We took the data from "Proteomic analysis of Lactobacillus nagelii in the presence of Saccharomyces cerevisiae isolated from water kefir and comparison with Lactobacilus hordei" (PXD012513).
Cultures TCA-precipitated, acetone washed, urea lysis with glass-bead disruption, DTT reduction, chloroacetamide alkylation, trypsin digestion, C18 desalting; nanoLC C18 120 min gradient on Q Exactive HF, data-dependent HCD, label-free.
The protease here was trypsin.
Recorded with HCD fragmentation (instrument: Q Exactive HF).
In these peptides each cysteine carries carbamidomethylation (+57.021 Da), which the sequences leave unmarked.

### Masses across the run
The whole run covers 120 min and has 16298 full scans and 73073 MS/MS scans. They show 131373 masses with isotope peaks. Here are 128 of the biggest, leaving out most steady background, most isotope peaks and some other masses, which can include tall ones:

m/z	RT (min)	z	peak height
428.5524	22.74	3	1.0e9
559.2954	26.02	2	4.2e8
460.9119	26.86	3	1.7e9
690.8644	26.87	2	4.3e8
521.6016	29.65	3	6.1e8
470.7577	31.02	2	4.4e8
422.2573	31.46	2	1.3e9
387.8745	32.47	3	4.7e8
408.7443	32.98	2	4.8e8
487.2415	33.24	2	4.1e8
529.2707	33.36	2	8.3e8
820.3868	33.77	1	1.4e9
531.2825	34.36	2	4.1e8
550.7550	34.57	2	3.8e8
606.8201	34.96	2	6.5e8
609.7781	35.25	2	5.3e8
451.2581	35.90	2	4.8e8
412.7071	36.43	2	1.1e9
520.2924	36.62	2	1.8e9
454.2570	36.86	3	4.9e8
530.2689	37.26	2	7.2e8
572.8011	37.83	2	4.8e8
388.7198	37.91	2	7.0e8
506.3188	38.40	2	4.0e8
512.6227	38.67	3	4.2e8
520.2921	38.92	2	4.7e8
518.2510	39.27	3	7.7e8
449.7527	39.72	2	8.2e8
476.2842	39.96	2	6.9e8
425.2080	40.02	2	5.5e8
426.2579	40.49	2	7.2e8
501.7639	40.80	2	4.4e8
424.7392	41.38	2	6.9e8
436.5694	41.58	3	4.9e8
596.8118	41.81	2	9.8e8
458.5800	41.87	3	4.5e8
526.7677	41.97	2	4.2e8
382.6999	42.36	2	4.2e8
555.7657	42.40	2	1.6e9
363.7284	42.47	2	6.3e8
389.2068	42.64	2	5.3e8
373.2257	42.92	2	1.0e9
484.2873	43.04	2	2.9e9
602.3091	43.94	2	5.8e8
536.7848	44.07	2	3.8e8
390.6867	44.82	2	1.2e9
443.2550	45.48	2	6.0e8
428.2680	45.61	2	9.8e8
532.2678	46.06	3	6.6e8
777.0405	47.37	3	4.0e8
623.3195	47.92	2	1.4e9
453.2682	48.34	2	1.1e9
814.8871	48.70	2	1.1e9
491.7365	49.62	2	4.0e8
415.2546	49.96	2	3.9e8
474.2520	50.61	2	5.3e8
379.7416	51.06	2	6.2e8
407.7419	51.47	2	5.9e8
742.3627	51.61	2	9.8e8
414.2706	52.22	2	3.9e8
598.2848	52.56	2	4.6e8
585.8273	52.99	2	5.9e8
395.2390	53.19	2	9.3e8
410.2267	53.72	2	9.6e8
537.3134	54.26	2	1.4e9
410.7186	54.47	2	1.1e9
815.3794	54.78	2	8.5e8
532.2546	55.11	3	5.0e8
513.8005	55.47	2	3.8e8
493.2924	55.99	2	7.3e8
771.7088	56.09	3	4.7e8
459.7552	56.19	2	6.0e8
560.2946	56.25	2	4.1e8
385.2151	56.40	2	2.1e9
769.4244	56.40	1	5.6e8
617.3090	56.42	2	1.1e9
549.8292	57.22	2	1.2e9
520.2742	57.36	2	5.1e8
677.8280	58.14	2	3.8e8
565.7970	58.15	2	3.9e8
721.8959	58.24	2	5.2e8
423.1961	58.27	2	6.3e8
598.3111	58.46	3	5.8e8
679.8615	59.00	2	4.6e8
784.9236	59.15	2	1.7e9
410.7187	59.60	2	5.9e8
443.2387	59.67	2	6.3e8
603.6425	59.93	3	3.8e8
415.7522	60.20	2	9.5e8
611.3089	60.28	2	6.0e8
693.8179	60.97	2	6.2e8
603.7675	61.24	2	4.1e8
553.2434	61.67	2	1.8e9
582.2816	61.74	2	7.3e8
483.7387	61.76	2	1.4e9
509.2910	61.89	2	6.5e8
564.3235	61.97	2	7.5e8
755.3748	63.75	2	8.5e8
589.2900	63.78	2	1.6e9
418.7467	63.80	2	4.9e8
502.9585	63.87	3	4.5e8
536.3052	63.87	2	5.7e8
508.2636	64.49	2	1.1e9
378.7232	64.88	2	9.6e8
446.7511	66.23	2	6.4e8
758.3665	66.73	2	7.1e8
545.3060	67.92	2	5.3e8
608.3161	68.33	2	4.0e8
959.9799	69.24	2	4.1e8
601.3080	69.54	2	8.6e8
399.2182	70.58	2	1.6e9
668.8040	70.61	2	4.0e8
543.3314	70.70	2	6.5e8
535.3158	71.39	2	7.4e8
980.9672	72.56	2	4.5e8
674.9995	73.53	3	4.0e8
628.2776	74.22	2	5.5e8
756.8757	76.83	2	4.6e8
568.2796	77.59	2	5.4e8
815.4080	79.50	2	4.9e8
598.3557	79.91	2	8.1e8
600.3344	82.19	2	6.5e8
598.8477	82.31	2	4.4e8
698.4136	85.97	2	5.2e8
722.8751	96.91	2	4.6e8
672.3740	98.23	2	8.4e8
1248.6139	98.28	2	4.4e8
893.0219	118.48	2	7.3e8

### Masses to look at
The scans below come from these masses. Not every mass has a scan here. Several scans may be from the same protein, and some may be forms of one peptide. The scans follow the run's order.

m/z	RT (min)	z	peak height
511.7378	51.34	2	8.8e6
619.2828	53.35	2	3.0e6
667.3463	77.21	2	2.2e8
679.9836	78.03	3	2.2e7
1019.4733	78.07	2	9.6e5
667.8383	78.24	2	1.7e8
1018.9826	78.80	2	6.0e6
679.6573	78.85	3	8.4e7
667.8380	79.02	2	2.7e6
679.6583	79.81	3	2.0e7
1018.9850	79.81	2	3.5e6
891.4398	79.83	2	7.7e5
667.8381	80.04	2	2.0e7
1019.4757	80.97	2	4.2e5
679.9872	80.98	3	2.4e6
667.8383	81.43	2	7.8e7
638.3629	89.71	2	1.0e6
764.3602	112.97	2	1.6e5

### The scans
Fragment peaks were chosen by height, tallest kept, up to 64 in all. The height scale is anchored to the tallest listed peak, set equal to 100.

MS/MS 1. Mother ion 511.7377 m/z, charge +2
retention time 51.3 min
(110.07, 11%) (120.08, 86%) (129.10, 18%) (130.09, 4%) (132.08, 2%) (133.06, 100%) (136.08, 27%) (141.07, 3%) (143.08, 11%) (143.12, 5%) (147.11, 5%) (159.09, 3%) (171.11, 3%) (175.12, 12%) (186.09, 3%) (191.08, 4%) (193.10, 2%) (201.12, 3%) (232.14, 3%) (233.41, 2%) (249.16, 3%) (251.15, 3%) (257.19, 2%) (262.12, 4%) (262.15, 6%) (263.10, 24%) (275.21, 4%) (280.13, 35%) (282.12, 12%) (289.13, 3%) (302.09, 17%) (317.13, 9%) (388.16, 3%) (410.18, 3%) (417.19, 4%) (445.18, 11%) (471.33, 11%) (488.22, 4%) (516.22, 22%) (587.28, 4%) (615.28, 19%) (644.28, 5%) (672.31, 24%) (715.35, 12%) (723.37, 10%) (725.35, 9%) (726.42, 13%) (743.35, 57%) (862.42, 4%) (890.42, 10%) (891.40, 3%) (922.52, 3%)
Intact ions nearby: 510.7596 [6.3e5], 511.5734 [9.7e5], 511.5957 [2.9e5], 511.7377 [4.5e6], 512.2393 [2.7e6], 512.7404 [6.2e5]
Peptide matches:
1) SGHYAVGAFN	firm
Peak identities: imm. H = 110.07, imm. F = 120.08, y1 = 133.06, imm. Y = 136.08, AV-CO internal = 143.12, AV internal = 171.11, y2-H2O = 262.12, y2-NH3 = 263.10, y2 = 280.13, b3 = 282.12, a4 = 417.19, b4 = 445.18, a5 = 488.22, b5 = 516.22, b6 = 615.28, b7 = 672.31, a8 = 715.35, b8 = 743.35, a9 = 862.42, b9 = 890.42

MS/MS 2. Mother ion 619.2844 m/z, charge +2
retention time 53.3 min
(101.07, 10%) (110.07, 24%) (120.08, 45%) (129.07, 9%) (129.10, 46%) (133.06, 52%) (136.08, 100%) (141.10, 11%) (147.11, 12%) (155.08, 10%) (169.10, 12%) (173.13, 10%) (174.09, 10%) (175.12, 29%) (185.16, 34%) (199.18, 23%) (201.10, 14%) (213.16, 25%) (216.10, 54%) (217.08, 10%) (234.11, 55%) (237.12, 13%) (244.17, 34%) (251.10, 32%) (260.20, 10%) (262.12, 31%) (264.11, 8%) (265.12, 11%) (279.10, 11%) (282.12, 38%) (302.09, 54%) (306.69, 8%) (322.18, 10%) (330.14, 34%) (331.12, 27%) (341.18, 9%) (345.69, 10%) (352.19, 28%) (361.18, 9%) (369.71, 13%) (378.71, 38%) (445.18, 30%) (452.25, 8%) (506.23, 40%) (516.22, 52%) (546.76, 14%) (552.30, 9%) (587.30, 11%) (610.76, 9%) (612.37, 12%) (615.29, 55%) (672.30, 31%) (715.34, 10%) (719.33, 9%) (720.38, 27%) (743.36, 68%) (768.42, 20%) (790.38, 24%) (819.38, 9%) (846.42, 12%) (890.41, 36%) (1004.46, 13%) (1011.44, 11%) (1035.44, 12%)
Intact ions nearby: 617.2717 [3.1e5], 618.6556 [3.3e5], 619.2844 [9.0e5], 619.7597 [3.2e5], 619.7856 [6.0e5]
Against scan 1, this peptide measures about 215.09 Da heavier. Shared peaks include that scan's b3, b4, b5, b6, b7, b8, b9 and y1.
Peptide matches:
1) SGHYAVGAFNTN	firm
Peak identities: GA-CO internal = 101.07, imm. H = 110.07, imm. F = 120.08, GA internal = 129.07, y1 = 133.06, imm. Y = 136.08, y2-H2O = 216.10, y2-NH3 = 217.08, y2 = 234.11, FN internal = 262.12, b3-H2O = 264.11, b3 = 282.12, y3-H2O = 330.14, y3-NH3 = 331.12, b4 = 445.18, b5 = 516.22, a6 = 587.30, b6 = 615.29, b7 = 672.30, b8 = 743.36, b9 = 890.41, b10 = 1004.46

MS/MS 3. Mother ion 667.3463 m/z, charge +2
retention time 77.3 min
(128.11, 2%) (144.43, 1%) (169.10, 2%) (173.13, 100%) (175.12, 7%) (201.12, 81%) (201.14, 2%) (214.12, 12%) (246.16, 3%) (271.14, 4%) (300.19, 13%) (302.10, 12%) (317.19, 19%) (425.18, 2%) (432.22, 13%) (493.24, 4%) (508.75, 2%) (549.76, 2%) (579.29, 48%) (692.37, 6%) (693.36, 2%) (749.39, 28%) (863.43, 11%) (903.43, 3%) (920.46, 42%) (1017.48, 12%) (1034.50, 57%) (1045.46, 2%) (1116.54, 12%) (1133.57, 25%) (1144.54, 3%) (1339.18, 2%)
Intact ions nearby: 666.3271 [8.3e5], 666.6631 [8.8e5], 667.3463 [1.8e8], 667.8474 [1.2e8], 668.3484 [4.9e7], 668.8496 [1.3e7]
Peptide matches:
1) SIVNGNGIFDAAR	firm
Peak identities: a2 = 173.13, y1 = 175.12, b2 = 201.12, VN internal = 214.12, y2 = 246.16, VNG internal = 271.14, b3 = 300.19, y3 = 317.19, y4 = 432.22, y10-H2O^2 = 508.75, y5 = 579.29, y6 = 692.37, y7 = 749.39, y9-NH3 = 903.43, y9 = 920.46, y10-NH3 = 1017.48, y10 = 1034.50, y11-NH3 = 1116.54, y11 = 1133.57

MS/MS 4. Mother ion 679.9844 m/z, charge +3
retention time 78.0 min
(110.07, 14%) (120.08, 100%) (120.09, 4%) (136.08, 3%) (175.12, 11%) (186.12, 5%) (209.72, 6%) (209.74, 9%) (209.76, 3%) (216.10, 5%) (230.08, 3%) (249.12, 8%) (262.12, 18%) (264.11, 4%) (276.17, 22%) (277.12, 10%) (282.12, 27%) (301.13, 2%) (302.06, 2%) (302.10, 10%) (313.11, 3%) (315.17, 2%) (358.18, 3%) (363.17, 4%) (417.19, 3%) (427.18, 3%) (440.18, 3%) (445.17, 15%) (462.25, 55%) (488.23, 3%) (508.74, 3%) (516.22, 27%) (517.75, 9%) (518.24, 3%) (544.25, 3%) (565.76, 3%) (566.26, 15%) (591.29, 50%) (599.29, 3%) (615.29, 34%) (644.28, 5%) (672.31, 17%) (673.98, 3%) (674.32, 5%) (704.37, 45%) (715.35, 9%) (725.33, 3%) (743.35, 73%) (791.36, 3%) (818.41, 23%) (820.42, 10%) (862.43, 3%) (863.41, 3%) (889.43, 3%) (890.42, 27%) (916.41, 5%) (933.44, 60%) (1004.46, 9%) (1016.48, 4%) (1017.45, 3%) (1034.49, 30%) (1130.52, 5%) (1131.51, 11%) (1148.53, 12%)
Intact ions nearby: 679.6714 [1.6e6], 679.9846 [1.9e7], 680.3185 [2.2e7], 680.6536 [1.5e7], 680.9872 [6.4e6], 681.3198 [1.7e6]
Relative to scan 2, this peptide measures about 800.38 Da heavier. The peaks in common include that scan's b3, b5, b6, b7, b8, b9 and b10. Shifted by that mass: scan 2's y1 to 933.44 (y7 here), y2 to 1034.49 (y8 here).
Peptide matches:
1) SGHYAVGAFNTN(deam)NLEWTR	good
Peak identities: imm. H = 110.07, imm. F = 120.08, imm. Y = 136.08, y1 = 175.12, NT internal = 216.10, N(deam)N internal = 230.08, FN internal = 262.12, b3-H2O = 264.11, y2 = 276.17, b3 = 282.12, HY internal = 301.13, FNT internal = 363.17, y3 = 462.25, y8-H2O^2 = 508.74, b5 = 516.22, y8^2 = 517.75, b11-H2O^2 = 544.25, y9-H2O^2 = 565.76, y9-NH3^2 = 566.26, y4 = 591.29, b6 = 615.29, b7 = 672.31, precursor-H2O^3 = 673.98, precursor-NH3^3 = 674.32, y5 = 704.37, a8 = 715.35, b8 = 743.35, y6 = 818.41, b9 = 890.42, y7-NH3 = 916.41, y7 = 933.44, b10 = 1004.46, y8-H2O = 1016.48, y8 = 1034.49, y9-H2O = 1130.52, y9-NH3 = 1131.51, y9 = 1148.53

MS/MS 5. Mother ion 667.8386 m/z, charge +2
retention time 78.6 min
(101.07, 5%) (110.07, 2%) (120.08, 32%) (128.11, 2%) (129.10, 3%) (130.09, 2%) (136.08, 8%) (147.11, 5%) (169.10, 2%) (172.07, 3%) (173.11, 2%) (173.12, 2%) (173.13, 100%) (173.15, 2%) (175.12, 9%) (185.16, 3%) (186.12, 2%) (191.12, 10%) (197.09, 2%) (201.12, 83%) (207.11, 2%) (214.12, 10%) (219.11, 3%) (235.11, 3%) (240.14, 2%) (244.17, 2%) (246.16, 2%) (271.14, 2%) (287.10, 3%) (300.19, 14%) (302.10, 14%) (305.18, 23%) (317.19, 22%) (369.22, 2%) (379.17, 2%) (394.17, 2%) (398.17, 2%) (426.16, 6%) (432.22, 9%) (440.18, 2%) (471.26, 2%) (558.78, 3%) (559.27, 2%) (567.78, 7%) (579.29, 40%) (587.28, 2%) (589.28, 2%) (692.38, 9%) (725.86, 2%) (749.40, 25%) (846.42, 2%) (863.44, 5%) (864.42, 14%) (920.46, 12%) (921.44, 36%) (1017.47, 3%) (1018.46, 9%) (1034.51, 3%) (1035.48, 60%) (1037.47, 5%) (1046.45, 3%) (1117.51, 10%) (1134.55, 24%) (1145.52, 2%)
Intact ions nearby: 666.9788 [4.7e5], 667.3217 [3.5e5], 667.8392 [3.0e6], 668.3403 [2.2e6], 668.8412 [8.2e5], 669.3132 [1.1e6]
Relative to scan 3, the neutral mass is about 0.98 Da heavier. Shared peaks include scan 3's b3, y1, y2, y3, y4, y5, y6 and y7. Shifted by that mass: that scan's y9 to 921.44, y10 to 1035.48, y11 to 1134.55.
Peptide matches:
1) SIVNGN(deam)GIFDAAR	firm
Peak identities: imm. F = 120.08, NG internal = 172.07, a2 = 173.13, y1 = 175.12, VN-CO internal = 186.12, b2 = 201.12, VN internal = 214.12, y2 = 246.16, VNG internal = 271.14, NGN(deam) internal = 287.10, b3 = 300.19, y3 = 317.19, y4 = 432.22, b5 = 471.26, y11-H2O^2 = 558.78, y11-NH3^2 = 559.27, y11^2 = 567.78, y5 = 579.29, y6 = 692.38, y7 = 749.40, y8 = 864.42, y9 = 921.44, y10-H2O = 1017.47, y10-NH3 = 1018.46, y10 = 1035.48, y11 = 1134.55

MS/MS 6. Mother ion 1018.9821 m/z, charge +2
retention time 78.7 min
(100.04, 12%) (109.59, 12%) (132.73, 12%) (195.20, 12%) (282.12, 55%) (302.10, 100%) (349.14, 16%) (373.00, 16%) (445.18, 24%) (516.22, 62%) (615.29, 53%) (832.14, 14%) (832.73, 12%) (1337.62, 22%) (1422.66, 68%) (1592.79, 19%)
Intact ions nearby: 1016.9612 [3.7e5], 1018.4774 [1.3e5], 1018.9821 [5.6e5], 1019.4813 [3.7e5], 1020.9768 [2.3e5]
Against scan 4, the neutral mass is about 0.98 Da lighter. Shared peaks include scan 4's b3, b5 and b6.
Peptide matches:
1) SGHYAVGAFNTNNLEWTR	tentative
Peak identities: b3 = 282.12, b4 = 445.18, b5 = 516.22, b6 = 615.29, y12 = 1422.66, y14 = 1592.79

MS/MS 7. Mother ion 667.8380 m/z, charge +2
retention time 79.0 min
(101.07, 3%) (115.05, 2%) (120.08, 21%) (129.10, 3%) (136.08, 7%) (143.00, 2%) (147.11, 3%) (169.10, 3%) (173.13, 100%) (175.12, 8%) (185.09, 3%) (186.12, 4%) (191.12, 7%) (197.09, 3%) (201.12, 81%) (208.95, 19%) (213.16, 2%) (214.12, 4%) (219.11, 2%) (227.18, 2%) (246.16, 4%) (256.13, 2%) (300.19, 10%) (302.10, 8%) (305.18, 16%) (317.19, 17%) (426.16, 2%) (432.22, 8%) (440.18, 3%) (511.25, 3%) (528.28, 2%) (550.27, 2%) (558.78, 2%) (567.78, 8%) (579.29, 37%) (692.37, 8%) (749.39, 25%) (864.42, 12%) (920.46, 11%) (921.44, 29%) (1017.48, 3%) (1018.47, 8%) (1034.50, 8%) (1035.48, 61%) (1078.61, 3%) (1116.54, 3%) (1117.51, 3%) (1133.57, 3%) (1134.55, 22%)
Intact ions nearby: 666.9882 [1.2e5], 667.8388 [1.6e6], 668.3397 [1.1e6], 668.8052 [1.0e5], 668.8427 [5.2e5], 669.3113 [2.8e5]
The same precursor as scan 5 and at about the same time. The peaks in common include scan 5's y5, y6, y7, y8, y9, y10, y11 and y11^2.
Peptide matches:
1) SIVNGN(deam)GIFDAAR	firm
Peak identities: imm. F = 120.08, a2 = 173.13, y1 = 175.12, VN-CO internal = 186.12, b2 = 201.12, IV internal = 213.16, VN internal = 214.12, y2 = 246.16, b3 = 300.19, y3 = 317.19, y4 = 432.22, y11-H2O^2 = 558.78, y11^2 = 567.78, y5 = 579.29, y6 = 692.37, y7 = 749.39, y8 = 864.42, y9 = 921.44, y10-H2O = 1017.48, y10 = 1035.48, y11-H2O = 1116.54, y11 = 1134.55

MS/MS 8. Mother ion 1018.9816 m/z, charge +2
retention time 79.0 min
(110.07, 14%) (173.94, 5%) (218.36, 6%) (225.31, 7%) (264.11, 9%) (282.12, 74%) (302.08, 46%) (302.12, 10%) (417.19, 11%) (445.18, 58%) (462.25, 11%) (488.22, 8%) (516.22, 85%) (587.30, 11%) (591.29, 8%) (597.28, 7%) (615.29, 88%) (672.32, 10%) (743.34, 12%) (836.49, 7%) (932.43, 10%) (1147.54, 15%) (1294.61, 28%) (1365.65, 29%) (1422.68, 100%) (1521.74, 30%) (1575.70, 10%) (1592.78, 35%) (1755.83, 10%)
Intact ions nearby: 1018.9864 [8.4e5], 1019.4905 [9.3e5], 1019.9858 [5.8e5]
Against scan 4, this peptide measures about 0.98 Da lighter. Shared peaks include that scan's b3, b5, b6, b7, b8, y3 and y4. Moved by the same mass: scan 4's y9 to 1147.54.
Peptide matches:
1) SGHYAVGAFNTNNLEWTR	firm
Peak identities: imm. H = 110.07, b3-H2O = 264.11, b3 = 282.12, a4 = 417.19, b4 = 445.18, y3 = 462.25, a5 = 488.22, b5 = 516.22, a6 = 587.30, y4 = 591.29, b6-H2O = 597.28, b6 = 615.29, b7 = 672.32, b8 = 743.34, y9 = 1147.54, y10 = 1294.61, y11 = 1365.65, y12 = 1422.68, y13 = 1521.74, b15 = 1575.70, y14 = 1592.78, y15 = 1755.83

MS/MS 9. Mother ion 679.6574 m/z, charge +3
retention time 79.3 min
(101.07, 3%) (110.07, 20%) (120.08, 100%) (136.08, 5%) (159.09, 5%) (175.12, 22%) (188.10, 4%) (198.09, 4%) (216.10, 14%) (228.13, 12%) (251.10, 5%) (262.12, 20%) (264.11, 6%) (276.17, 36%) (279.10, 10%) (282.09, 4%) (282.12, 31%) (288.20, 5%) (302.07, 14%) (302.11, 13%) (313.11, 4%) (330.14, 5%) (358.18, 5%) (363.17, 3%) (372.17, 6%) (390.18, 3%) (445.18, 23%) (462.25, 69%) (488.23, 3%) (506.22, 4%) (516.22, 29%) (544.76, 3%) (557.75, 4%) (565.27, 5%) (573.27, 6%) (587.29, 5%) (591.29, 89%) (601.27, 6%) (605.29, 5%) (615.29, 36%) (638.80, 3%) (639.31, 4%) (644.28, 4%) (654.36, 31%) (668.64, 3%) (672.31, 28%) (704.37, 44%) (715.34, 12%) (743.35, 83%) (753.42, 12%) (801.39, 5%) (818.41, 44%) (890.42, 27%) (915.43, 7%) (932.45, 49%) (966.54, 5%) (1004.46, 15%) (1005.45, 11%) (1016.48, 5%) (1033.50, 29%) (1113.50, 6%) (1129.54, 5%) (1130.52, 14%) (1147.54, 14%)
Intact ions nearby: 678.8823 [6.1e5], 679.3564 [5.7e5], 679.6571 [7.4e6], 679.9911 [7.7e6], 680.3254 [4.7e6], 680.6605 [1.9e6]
Same neutral mass as scan 8, in a different charge state and at about the same time. The peaks in common include scan 8's b4, b5, b6, b7, b8, y3, y4 and y9.
Peptide matches:
1) SGHYAVGAFNTNNLEWTR	firm
Peak identities: imm. H = 110.07, imm. F = 120.08, imm. Y = 136.08, imm. W = 159.09, y1 = 175.12, NT-CO internal = 188.10, NT-H2O internal = 198.09, NT internal = 216.10, NL internal = 228.13, FN internal = 262.12, b3-H2O = 264.11, y2 = 276.17, b3 = 282.12, NTN internal = 330.14, FNT internal = 363.17, b8^2 = 372.17, GAFN internal = 390.18, b4 = 445.18, y3 = 462.25, a5 = 488.23, b5 = 516.22, y9-H2O^2 = 565.27, a6 = 587.29, y4 = 591.29, b12-H2O^2 = 601.27, b6 = 615.29, y10-H2O^2 = 638.80, y10-H2O^2 13C = 639.31, b7 = 672.31, y5 = 704.37, b8 = 743.35, y6-NH3 = 801.39, y6 = 818.41, b9 = 890.42, y7-NH3 = 915.43, y7 = 932.45, b10 = 1004.46, y8-NH3 = 1016.48, y8 = 1033.50, y9-H2O = 1129.54, y9-NH3 = 1130.52, y9 = 1147.54

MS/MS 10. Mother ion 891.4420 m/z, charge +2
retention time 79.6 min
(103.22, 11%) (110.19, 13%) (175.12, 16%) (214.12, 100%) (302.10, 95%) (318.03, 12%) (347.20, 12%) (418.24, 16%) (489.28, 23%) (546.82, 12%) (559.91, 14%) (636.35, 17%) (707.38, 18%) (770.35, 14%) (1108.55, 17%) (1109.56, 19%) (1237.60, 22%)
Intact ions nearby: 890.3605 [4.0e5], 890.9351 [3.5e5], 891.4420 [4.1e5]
Peptide matches:
1) VNIN(deam)TECQLAFAAATR with an M+2 precursor	good
Peak identities: y1 = 175.12, b2 = 214.12, y3 = 347.20, y4 = 418.24, y5 = 489.28, y6 = 636.35, y7 = 707.38, y10 = 1108.55, y10 13C = 1109.56, y11 = 1237.60

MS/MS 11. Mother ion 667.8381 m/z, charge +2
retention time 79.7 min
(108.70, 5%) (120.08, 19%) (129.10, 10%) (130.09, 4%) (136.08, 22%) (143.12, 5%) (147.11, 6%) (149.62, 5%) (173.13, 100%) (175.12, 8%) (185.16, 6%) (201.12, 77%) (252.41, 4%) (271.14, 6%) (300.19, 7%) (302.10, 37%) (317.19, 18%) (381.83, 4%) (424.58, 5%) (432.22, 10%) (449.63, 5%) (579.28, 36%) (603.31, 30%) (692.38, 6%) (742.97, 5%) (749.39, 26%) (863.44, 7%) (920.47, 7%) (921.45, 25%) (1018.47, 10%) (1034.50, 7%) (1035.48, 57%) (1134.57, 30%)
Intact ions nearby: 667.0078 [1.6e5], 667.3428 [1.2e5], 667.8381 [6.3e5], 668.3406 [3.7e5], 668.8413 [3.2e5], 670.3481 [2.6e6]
Same precursor as scan 7. A modification may sit on another residue here, which would move the fragments between the two sites. Recurring here: that scan's b2, b3, y1, y3, y4, y5, y7 and y10.
Peptide matches:
1) SIVN(deam)GNGIFDAAR	fair
2) SIVNGN(deam)GIFDAAR	speculative
Peak identities, assuming the first: imm. F = 120.08, a2 = 173.13, y1 = 175.12, b2 = 201.12, b3 = 300.19, y3 = 317.19, y4 = 432.22, y5 = 579.28, y7 = 749.39, y8 = 863.44, y9 = 920.47, b10 = 1018.47, y10 = 1035.48

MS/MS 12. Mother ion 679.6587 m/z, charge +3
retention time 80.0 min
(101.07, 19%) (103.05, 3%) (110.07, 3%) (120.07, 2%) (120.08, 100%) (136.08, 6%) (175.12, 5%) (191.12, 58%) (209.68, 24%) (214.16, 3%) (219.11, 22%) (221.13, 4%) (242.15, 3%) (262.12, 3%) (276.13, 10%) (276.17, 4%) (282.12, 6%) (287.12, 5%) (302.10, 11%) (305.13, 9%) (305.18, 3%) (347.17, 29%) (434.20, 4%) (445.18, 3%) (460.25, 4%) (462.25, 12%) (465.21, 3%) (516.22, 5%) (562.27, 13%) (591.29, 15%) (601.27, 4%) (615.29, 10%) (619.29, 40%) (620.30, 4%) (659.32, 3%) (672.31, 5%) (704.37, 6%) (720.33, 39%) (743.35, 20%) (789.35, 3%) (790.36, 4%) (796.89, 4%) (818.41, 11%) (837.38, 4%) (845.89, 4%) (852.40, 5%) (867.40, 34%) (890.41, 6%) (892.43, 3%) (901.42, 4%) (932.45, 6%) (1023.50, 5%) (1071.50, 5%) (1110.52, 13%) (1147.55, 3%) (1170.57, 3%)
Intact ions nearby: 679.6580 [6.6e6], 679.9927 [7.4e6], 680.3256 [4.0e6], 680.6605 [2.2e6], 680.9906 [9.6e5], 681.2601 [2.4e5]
The same precursor as scan 9. The peaks in common include that scan's y1, y2, y3, y4, y5, y6, y7 and y9.
Peptide matches:
1) SGHYAVGAFNTNNLEWTR	firm
Peak identities: imm. H = 110.07, imm. F = 120.08, imm. Y = 136.08, y1 = 175.12, GAF internal = 276.13, y2 = 276.17, b3 = 282.12, AFNT internal = 434.20, b4 = 445.18, y3 = 462.25, b5 = 516.22, y4 = 591.29, b12-H2O^2 = 601.27, b6 = 615.29, b7 = 672.31, y5 = 704.37, b8 = 743.35, y14^2 = 796.89, y6 = 818.41, b9 = 890.41, y7 = 932.45, y9 = 1147.55

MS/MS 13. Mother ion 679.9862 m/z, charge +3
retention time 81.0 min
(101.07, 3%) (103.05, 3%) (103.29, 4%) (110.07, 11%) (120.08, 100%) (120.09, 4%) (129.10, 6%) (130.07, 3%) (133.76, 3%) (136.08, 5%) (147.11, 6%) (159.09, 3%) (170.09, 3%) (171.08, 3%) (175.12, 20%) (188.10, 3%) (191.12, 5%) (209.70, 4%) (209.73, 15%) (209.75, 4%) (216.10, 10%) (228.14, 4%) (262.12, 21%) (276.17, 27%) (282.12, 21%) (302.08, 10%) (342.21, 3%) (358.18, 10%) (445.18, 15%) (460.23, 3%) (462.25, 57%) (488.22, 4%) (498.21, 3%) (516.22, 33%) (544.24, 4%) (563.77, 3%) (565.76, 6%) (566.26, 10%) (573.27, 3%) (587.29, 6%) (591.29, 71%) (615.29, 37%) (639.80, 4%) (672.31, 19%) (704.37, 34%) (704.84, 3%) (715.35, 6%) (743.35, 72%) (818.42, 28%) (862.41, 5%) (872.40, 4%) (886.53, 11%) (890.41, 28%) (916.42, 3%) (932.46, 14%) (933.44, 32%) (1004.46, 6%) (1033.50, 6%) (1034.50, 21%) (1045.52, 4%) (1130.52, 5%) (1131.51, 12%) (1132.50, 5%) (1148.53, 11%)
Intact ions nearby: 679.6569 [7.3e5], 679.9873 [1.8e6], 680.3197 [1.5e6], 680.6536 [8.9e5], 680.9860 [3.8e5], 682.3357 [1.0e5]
Same precursor as scan 4, but 3 min later. Shared peaks include scan 4's y2, y3, y4, y5, y6, y7, y8 and y9.
Peptide matches:
1) SGHYAVGAFNTN(deam)NLEWTR	good
Peak identities: imm. H = 110.07, imm. F = 120.08, imm. Y = 136.08, imm. W = 159.09, y1 = 175.12, NT-CO internal = 188.10, NT internal = 216.10, NL internal = 228.14, FN internal = 262.12, y2 = 276.17, b3 = 282.12, b4 = 445.18, y3 = 462.25, a5 = 488.22, b5-H2O = 498.21, b5 = 516.22, y9-H2O^2 = 565.76, y9-NH3^2 = 566.26, y4-H2O = 573.27, a6 = 587.29, y4 = 591.29, b6 = 615.29, y10-NH3^2 = 639.80, b7 = 672.31, y5 = 704.37, a8 = 715.35, b8 = 743.35, y6 = 818.42, b9-H2O = 872.40, b9 = 890.41, y7-NH3 = 916.42, y7 = 933.44, b10 = 1004.46, y8 = 1034.50, y9-H2O = 1130.52, y9-NH3 = 1131.51, y9 = 1148.53

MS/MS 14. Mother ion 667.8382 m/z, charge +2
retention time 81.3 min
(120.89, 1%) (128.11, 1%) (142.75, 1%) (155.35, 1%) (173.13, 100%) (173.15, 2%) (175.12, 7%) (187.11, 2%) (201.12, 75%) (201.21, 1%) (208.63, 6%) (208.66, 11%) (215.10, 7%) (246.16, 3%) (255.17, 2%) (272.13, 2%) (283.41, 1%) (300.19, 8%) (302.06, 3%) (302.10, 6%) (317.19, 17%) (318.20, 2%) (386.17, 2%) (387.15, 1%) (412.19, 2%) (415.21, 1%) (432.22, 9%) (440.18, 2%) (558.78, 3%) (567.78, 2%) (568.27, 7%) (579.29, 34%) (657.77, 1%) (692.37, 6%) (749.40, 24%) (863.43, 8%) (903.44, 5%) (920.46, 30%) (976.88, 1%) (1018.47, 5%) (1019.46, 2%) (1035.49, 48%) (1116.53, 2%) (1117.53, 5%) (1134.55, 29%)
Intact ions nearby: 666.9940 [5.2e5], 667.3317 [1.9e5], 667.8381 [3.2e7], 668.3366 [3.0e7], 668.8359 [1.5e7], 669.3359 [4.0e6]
The same precursor as scan 7, but 2 min later. A modification may sit on another residue here, which would move the fragments between the two sites. Recurring here: that scan's y3, y4, y5, y6, y7, y10, y11 and y11^2.
Peptide matches:
1) SIVN(deam)GNGIFDAAR	firm
Peak identities: a2 = 173.13, y1 = 175.12, VN(deam)-CO internal = 187.11, b2 = 201.12, VN(deam) internal = 215.10, y2 = 246.16, VN(deam)G internal = 272.13, b3 = 300.19, y3 = 317.19, VN(deam)GN internal = 386.17, b4 = 415.21, y4 = 432.22, y11-H2O^2 = 558.78, y11^2 = 567.78, b6-H2O = 568.27, y5 = 579.29, y6 = 692.37, y7 = 749.40, y8 = 863.43, y9-NH3 = 903.44, y9 = 920.46, y10 = 1035.49, y11-H2O = 1116.53, y11-NH3 = 1117.53, y11 = 1134.55

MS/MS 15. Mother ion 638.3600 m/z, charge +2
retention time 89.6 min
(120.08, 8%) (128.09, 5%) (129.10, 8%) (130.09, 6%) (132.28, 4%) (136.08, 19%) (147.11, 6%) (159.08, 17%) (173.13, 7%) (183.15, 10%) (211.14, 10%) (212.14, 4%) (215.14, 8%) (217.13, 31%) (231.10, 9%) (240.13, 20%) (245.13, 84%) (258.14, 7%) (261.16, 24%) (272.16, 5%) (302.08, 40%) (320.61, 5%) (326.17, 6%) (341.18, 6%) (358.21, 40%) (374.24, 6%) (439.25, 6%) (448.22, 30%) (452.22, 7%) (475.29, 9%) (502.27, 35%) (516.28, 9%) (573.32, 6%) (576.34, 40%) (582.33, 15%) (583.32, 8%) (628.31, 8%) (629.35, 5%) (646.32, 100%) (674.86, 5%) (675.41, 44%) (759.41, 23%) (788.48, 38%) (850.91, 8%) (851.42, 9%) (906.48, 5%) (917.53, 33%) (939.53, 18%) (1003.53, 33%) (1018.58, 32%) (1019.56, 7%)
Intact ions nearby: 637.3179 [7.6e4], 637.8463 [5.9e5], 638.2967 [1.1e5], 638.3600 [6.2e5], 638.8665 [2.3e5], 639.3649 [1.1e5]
Peptide matches: not identified

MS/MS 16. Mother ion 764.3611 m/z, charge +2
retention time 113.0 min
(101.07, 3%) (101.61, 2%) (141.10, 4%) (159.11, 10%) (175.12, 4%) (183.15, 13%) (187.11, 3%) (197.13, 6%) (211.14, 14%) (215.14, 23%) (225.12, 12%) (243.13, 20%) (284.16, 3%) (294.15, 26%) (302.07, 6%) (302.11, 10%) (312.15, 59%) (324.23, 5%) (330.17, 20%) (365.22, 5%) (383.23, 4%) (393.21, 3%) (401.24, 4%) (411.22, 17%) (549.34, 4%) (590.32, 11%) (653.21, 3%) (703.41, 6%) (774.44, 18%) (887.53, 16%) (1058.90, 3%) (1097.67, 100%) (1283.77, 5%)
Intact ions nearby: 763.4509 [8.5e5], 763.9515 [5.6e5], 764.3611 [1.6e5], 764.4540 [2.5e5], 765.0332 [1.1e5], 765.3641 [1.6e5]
Peptide matches: not identified
Some peaks fit a peptide that may have been co-isolated: ELSVPIIALSQLSR, charge 2, m/z 763.45; its peaks: y1 = 175.12, b2 = 243.13, b3 = 330.17, y5 = 590.32, y6 = 703.41, y7 = 774.44, y8 = 887.53, y10 = 1097.67, y12 = 1283.77

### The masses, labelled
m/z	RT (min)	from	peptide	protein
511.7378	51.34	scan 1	SGHYAVGAFN	Fructose-1,6-bisphosphate aldolase, class II (A0A3Q8CKL4)
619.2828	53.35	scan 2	SGHYAVGAFNTN	Fructose-1,6-bisphosphate aldolase, class II (A0A3Q8CKL4)
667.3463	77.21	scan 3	SIVNGNGIFDAAR	Fructose-1,6-bisphosphate aldolase, class II (A0A3Q8CKL4)
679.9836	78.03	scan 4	SGHYAVGAFNTN(deam)NLEWTR	Fructose-1,6-bisphosphate aldolase, class II (A0A3Q8CKL4)
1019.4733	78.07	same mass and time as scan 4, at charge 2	SGHYAVGAFNTN(deam)NLEWTR	Fructose-1,6-bisphosphate aldolase, class II (A0A3Q8CKL4)
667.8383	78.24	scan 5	SIVNGN(deam)GIFDAAR	Fructose-1,6-bisphosphate aldolase, class II (A0A3Q8CKL4)
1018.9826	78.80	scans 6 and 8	SGHYAVGAFNTNNLEWTR	Fructose-1,6-bisphosphate aldolase, class II (A0A3Q8CKL4)
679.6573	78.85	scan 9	SGHYAVGAFNTNNLEWTR	Fructose-1,6-bisphosphate aldolase, class II (A0A3Q8CKL4)
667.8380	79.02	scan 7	SIVNGN(deam)GIFDAAR	Fructose-1,6-bisphosphate aldolase, class II (A0A3Q8CKL4)
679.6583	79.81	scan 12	SGHYAVGAFNTNNLEWTR	Fructose-1,6-bisphosphate aldolase, class II (A0A3Q8CKL4)
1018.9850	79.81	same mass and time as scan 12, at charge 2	SGHYAVGAFNTNNLEWTR	Fructose-1,6-bisphosphate aldolase, class II (A0A3Q8CKL4)
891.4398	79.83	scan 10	VNIN(deam)TECQLAFAAATR with an M+2 precursor	a variant or close relative of Fructose-1,6-bisphosphate aldolase, class II (A0A3Q8CKL4)
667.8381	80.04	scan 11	SIVN(deam)GNGIFDAAR (site uncertain)	Fructose-1,6-bisphosphate aldolase, class II (A0A3Q8CKL4)
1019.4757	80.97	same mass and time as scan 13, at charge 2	SGHYAVGAFNTN(deam)NLEWTR	Fructose-1,6-bisphosphate aldolase, class II (A0A3Q8CKL4)
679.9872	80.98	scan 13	SGHYAVGAFNTN(deam)NLEWTR	Fructose-1,6-bisphosphate aldolase, class II (A0A3Q8CKL4)
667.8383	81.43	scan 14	SIVN(deam)GNGIFDAAR	Fructose-1,6-bisphosphate aldolase, class II (A0A3Q8CKL4)
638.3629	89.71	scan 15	unassigned	-
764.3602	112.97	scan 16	unassigned	-

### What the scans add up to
- Scans 1, 2, 3, 4, 5, 7, 8, 9, 10, 11, 12, 13 and 14: 5 peptides of Fructose-1,6-bisphosphate aldolase, class II (BSQ49_08535, A0A3Q8CKL4, Liquorilactobacillus hordei) or of its close relatives. Scan 6 may belong here too.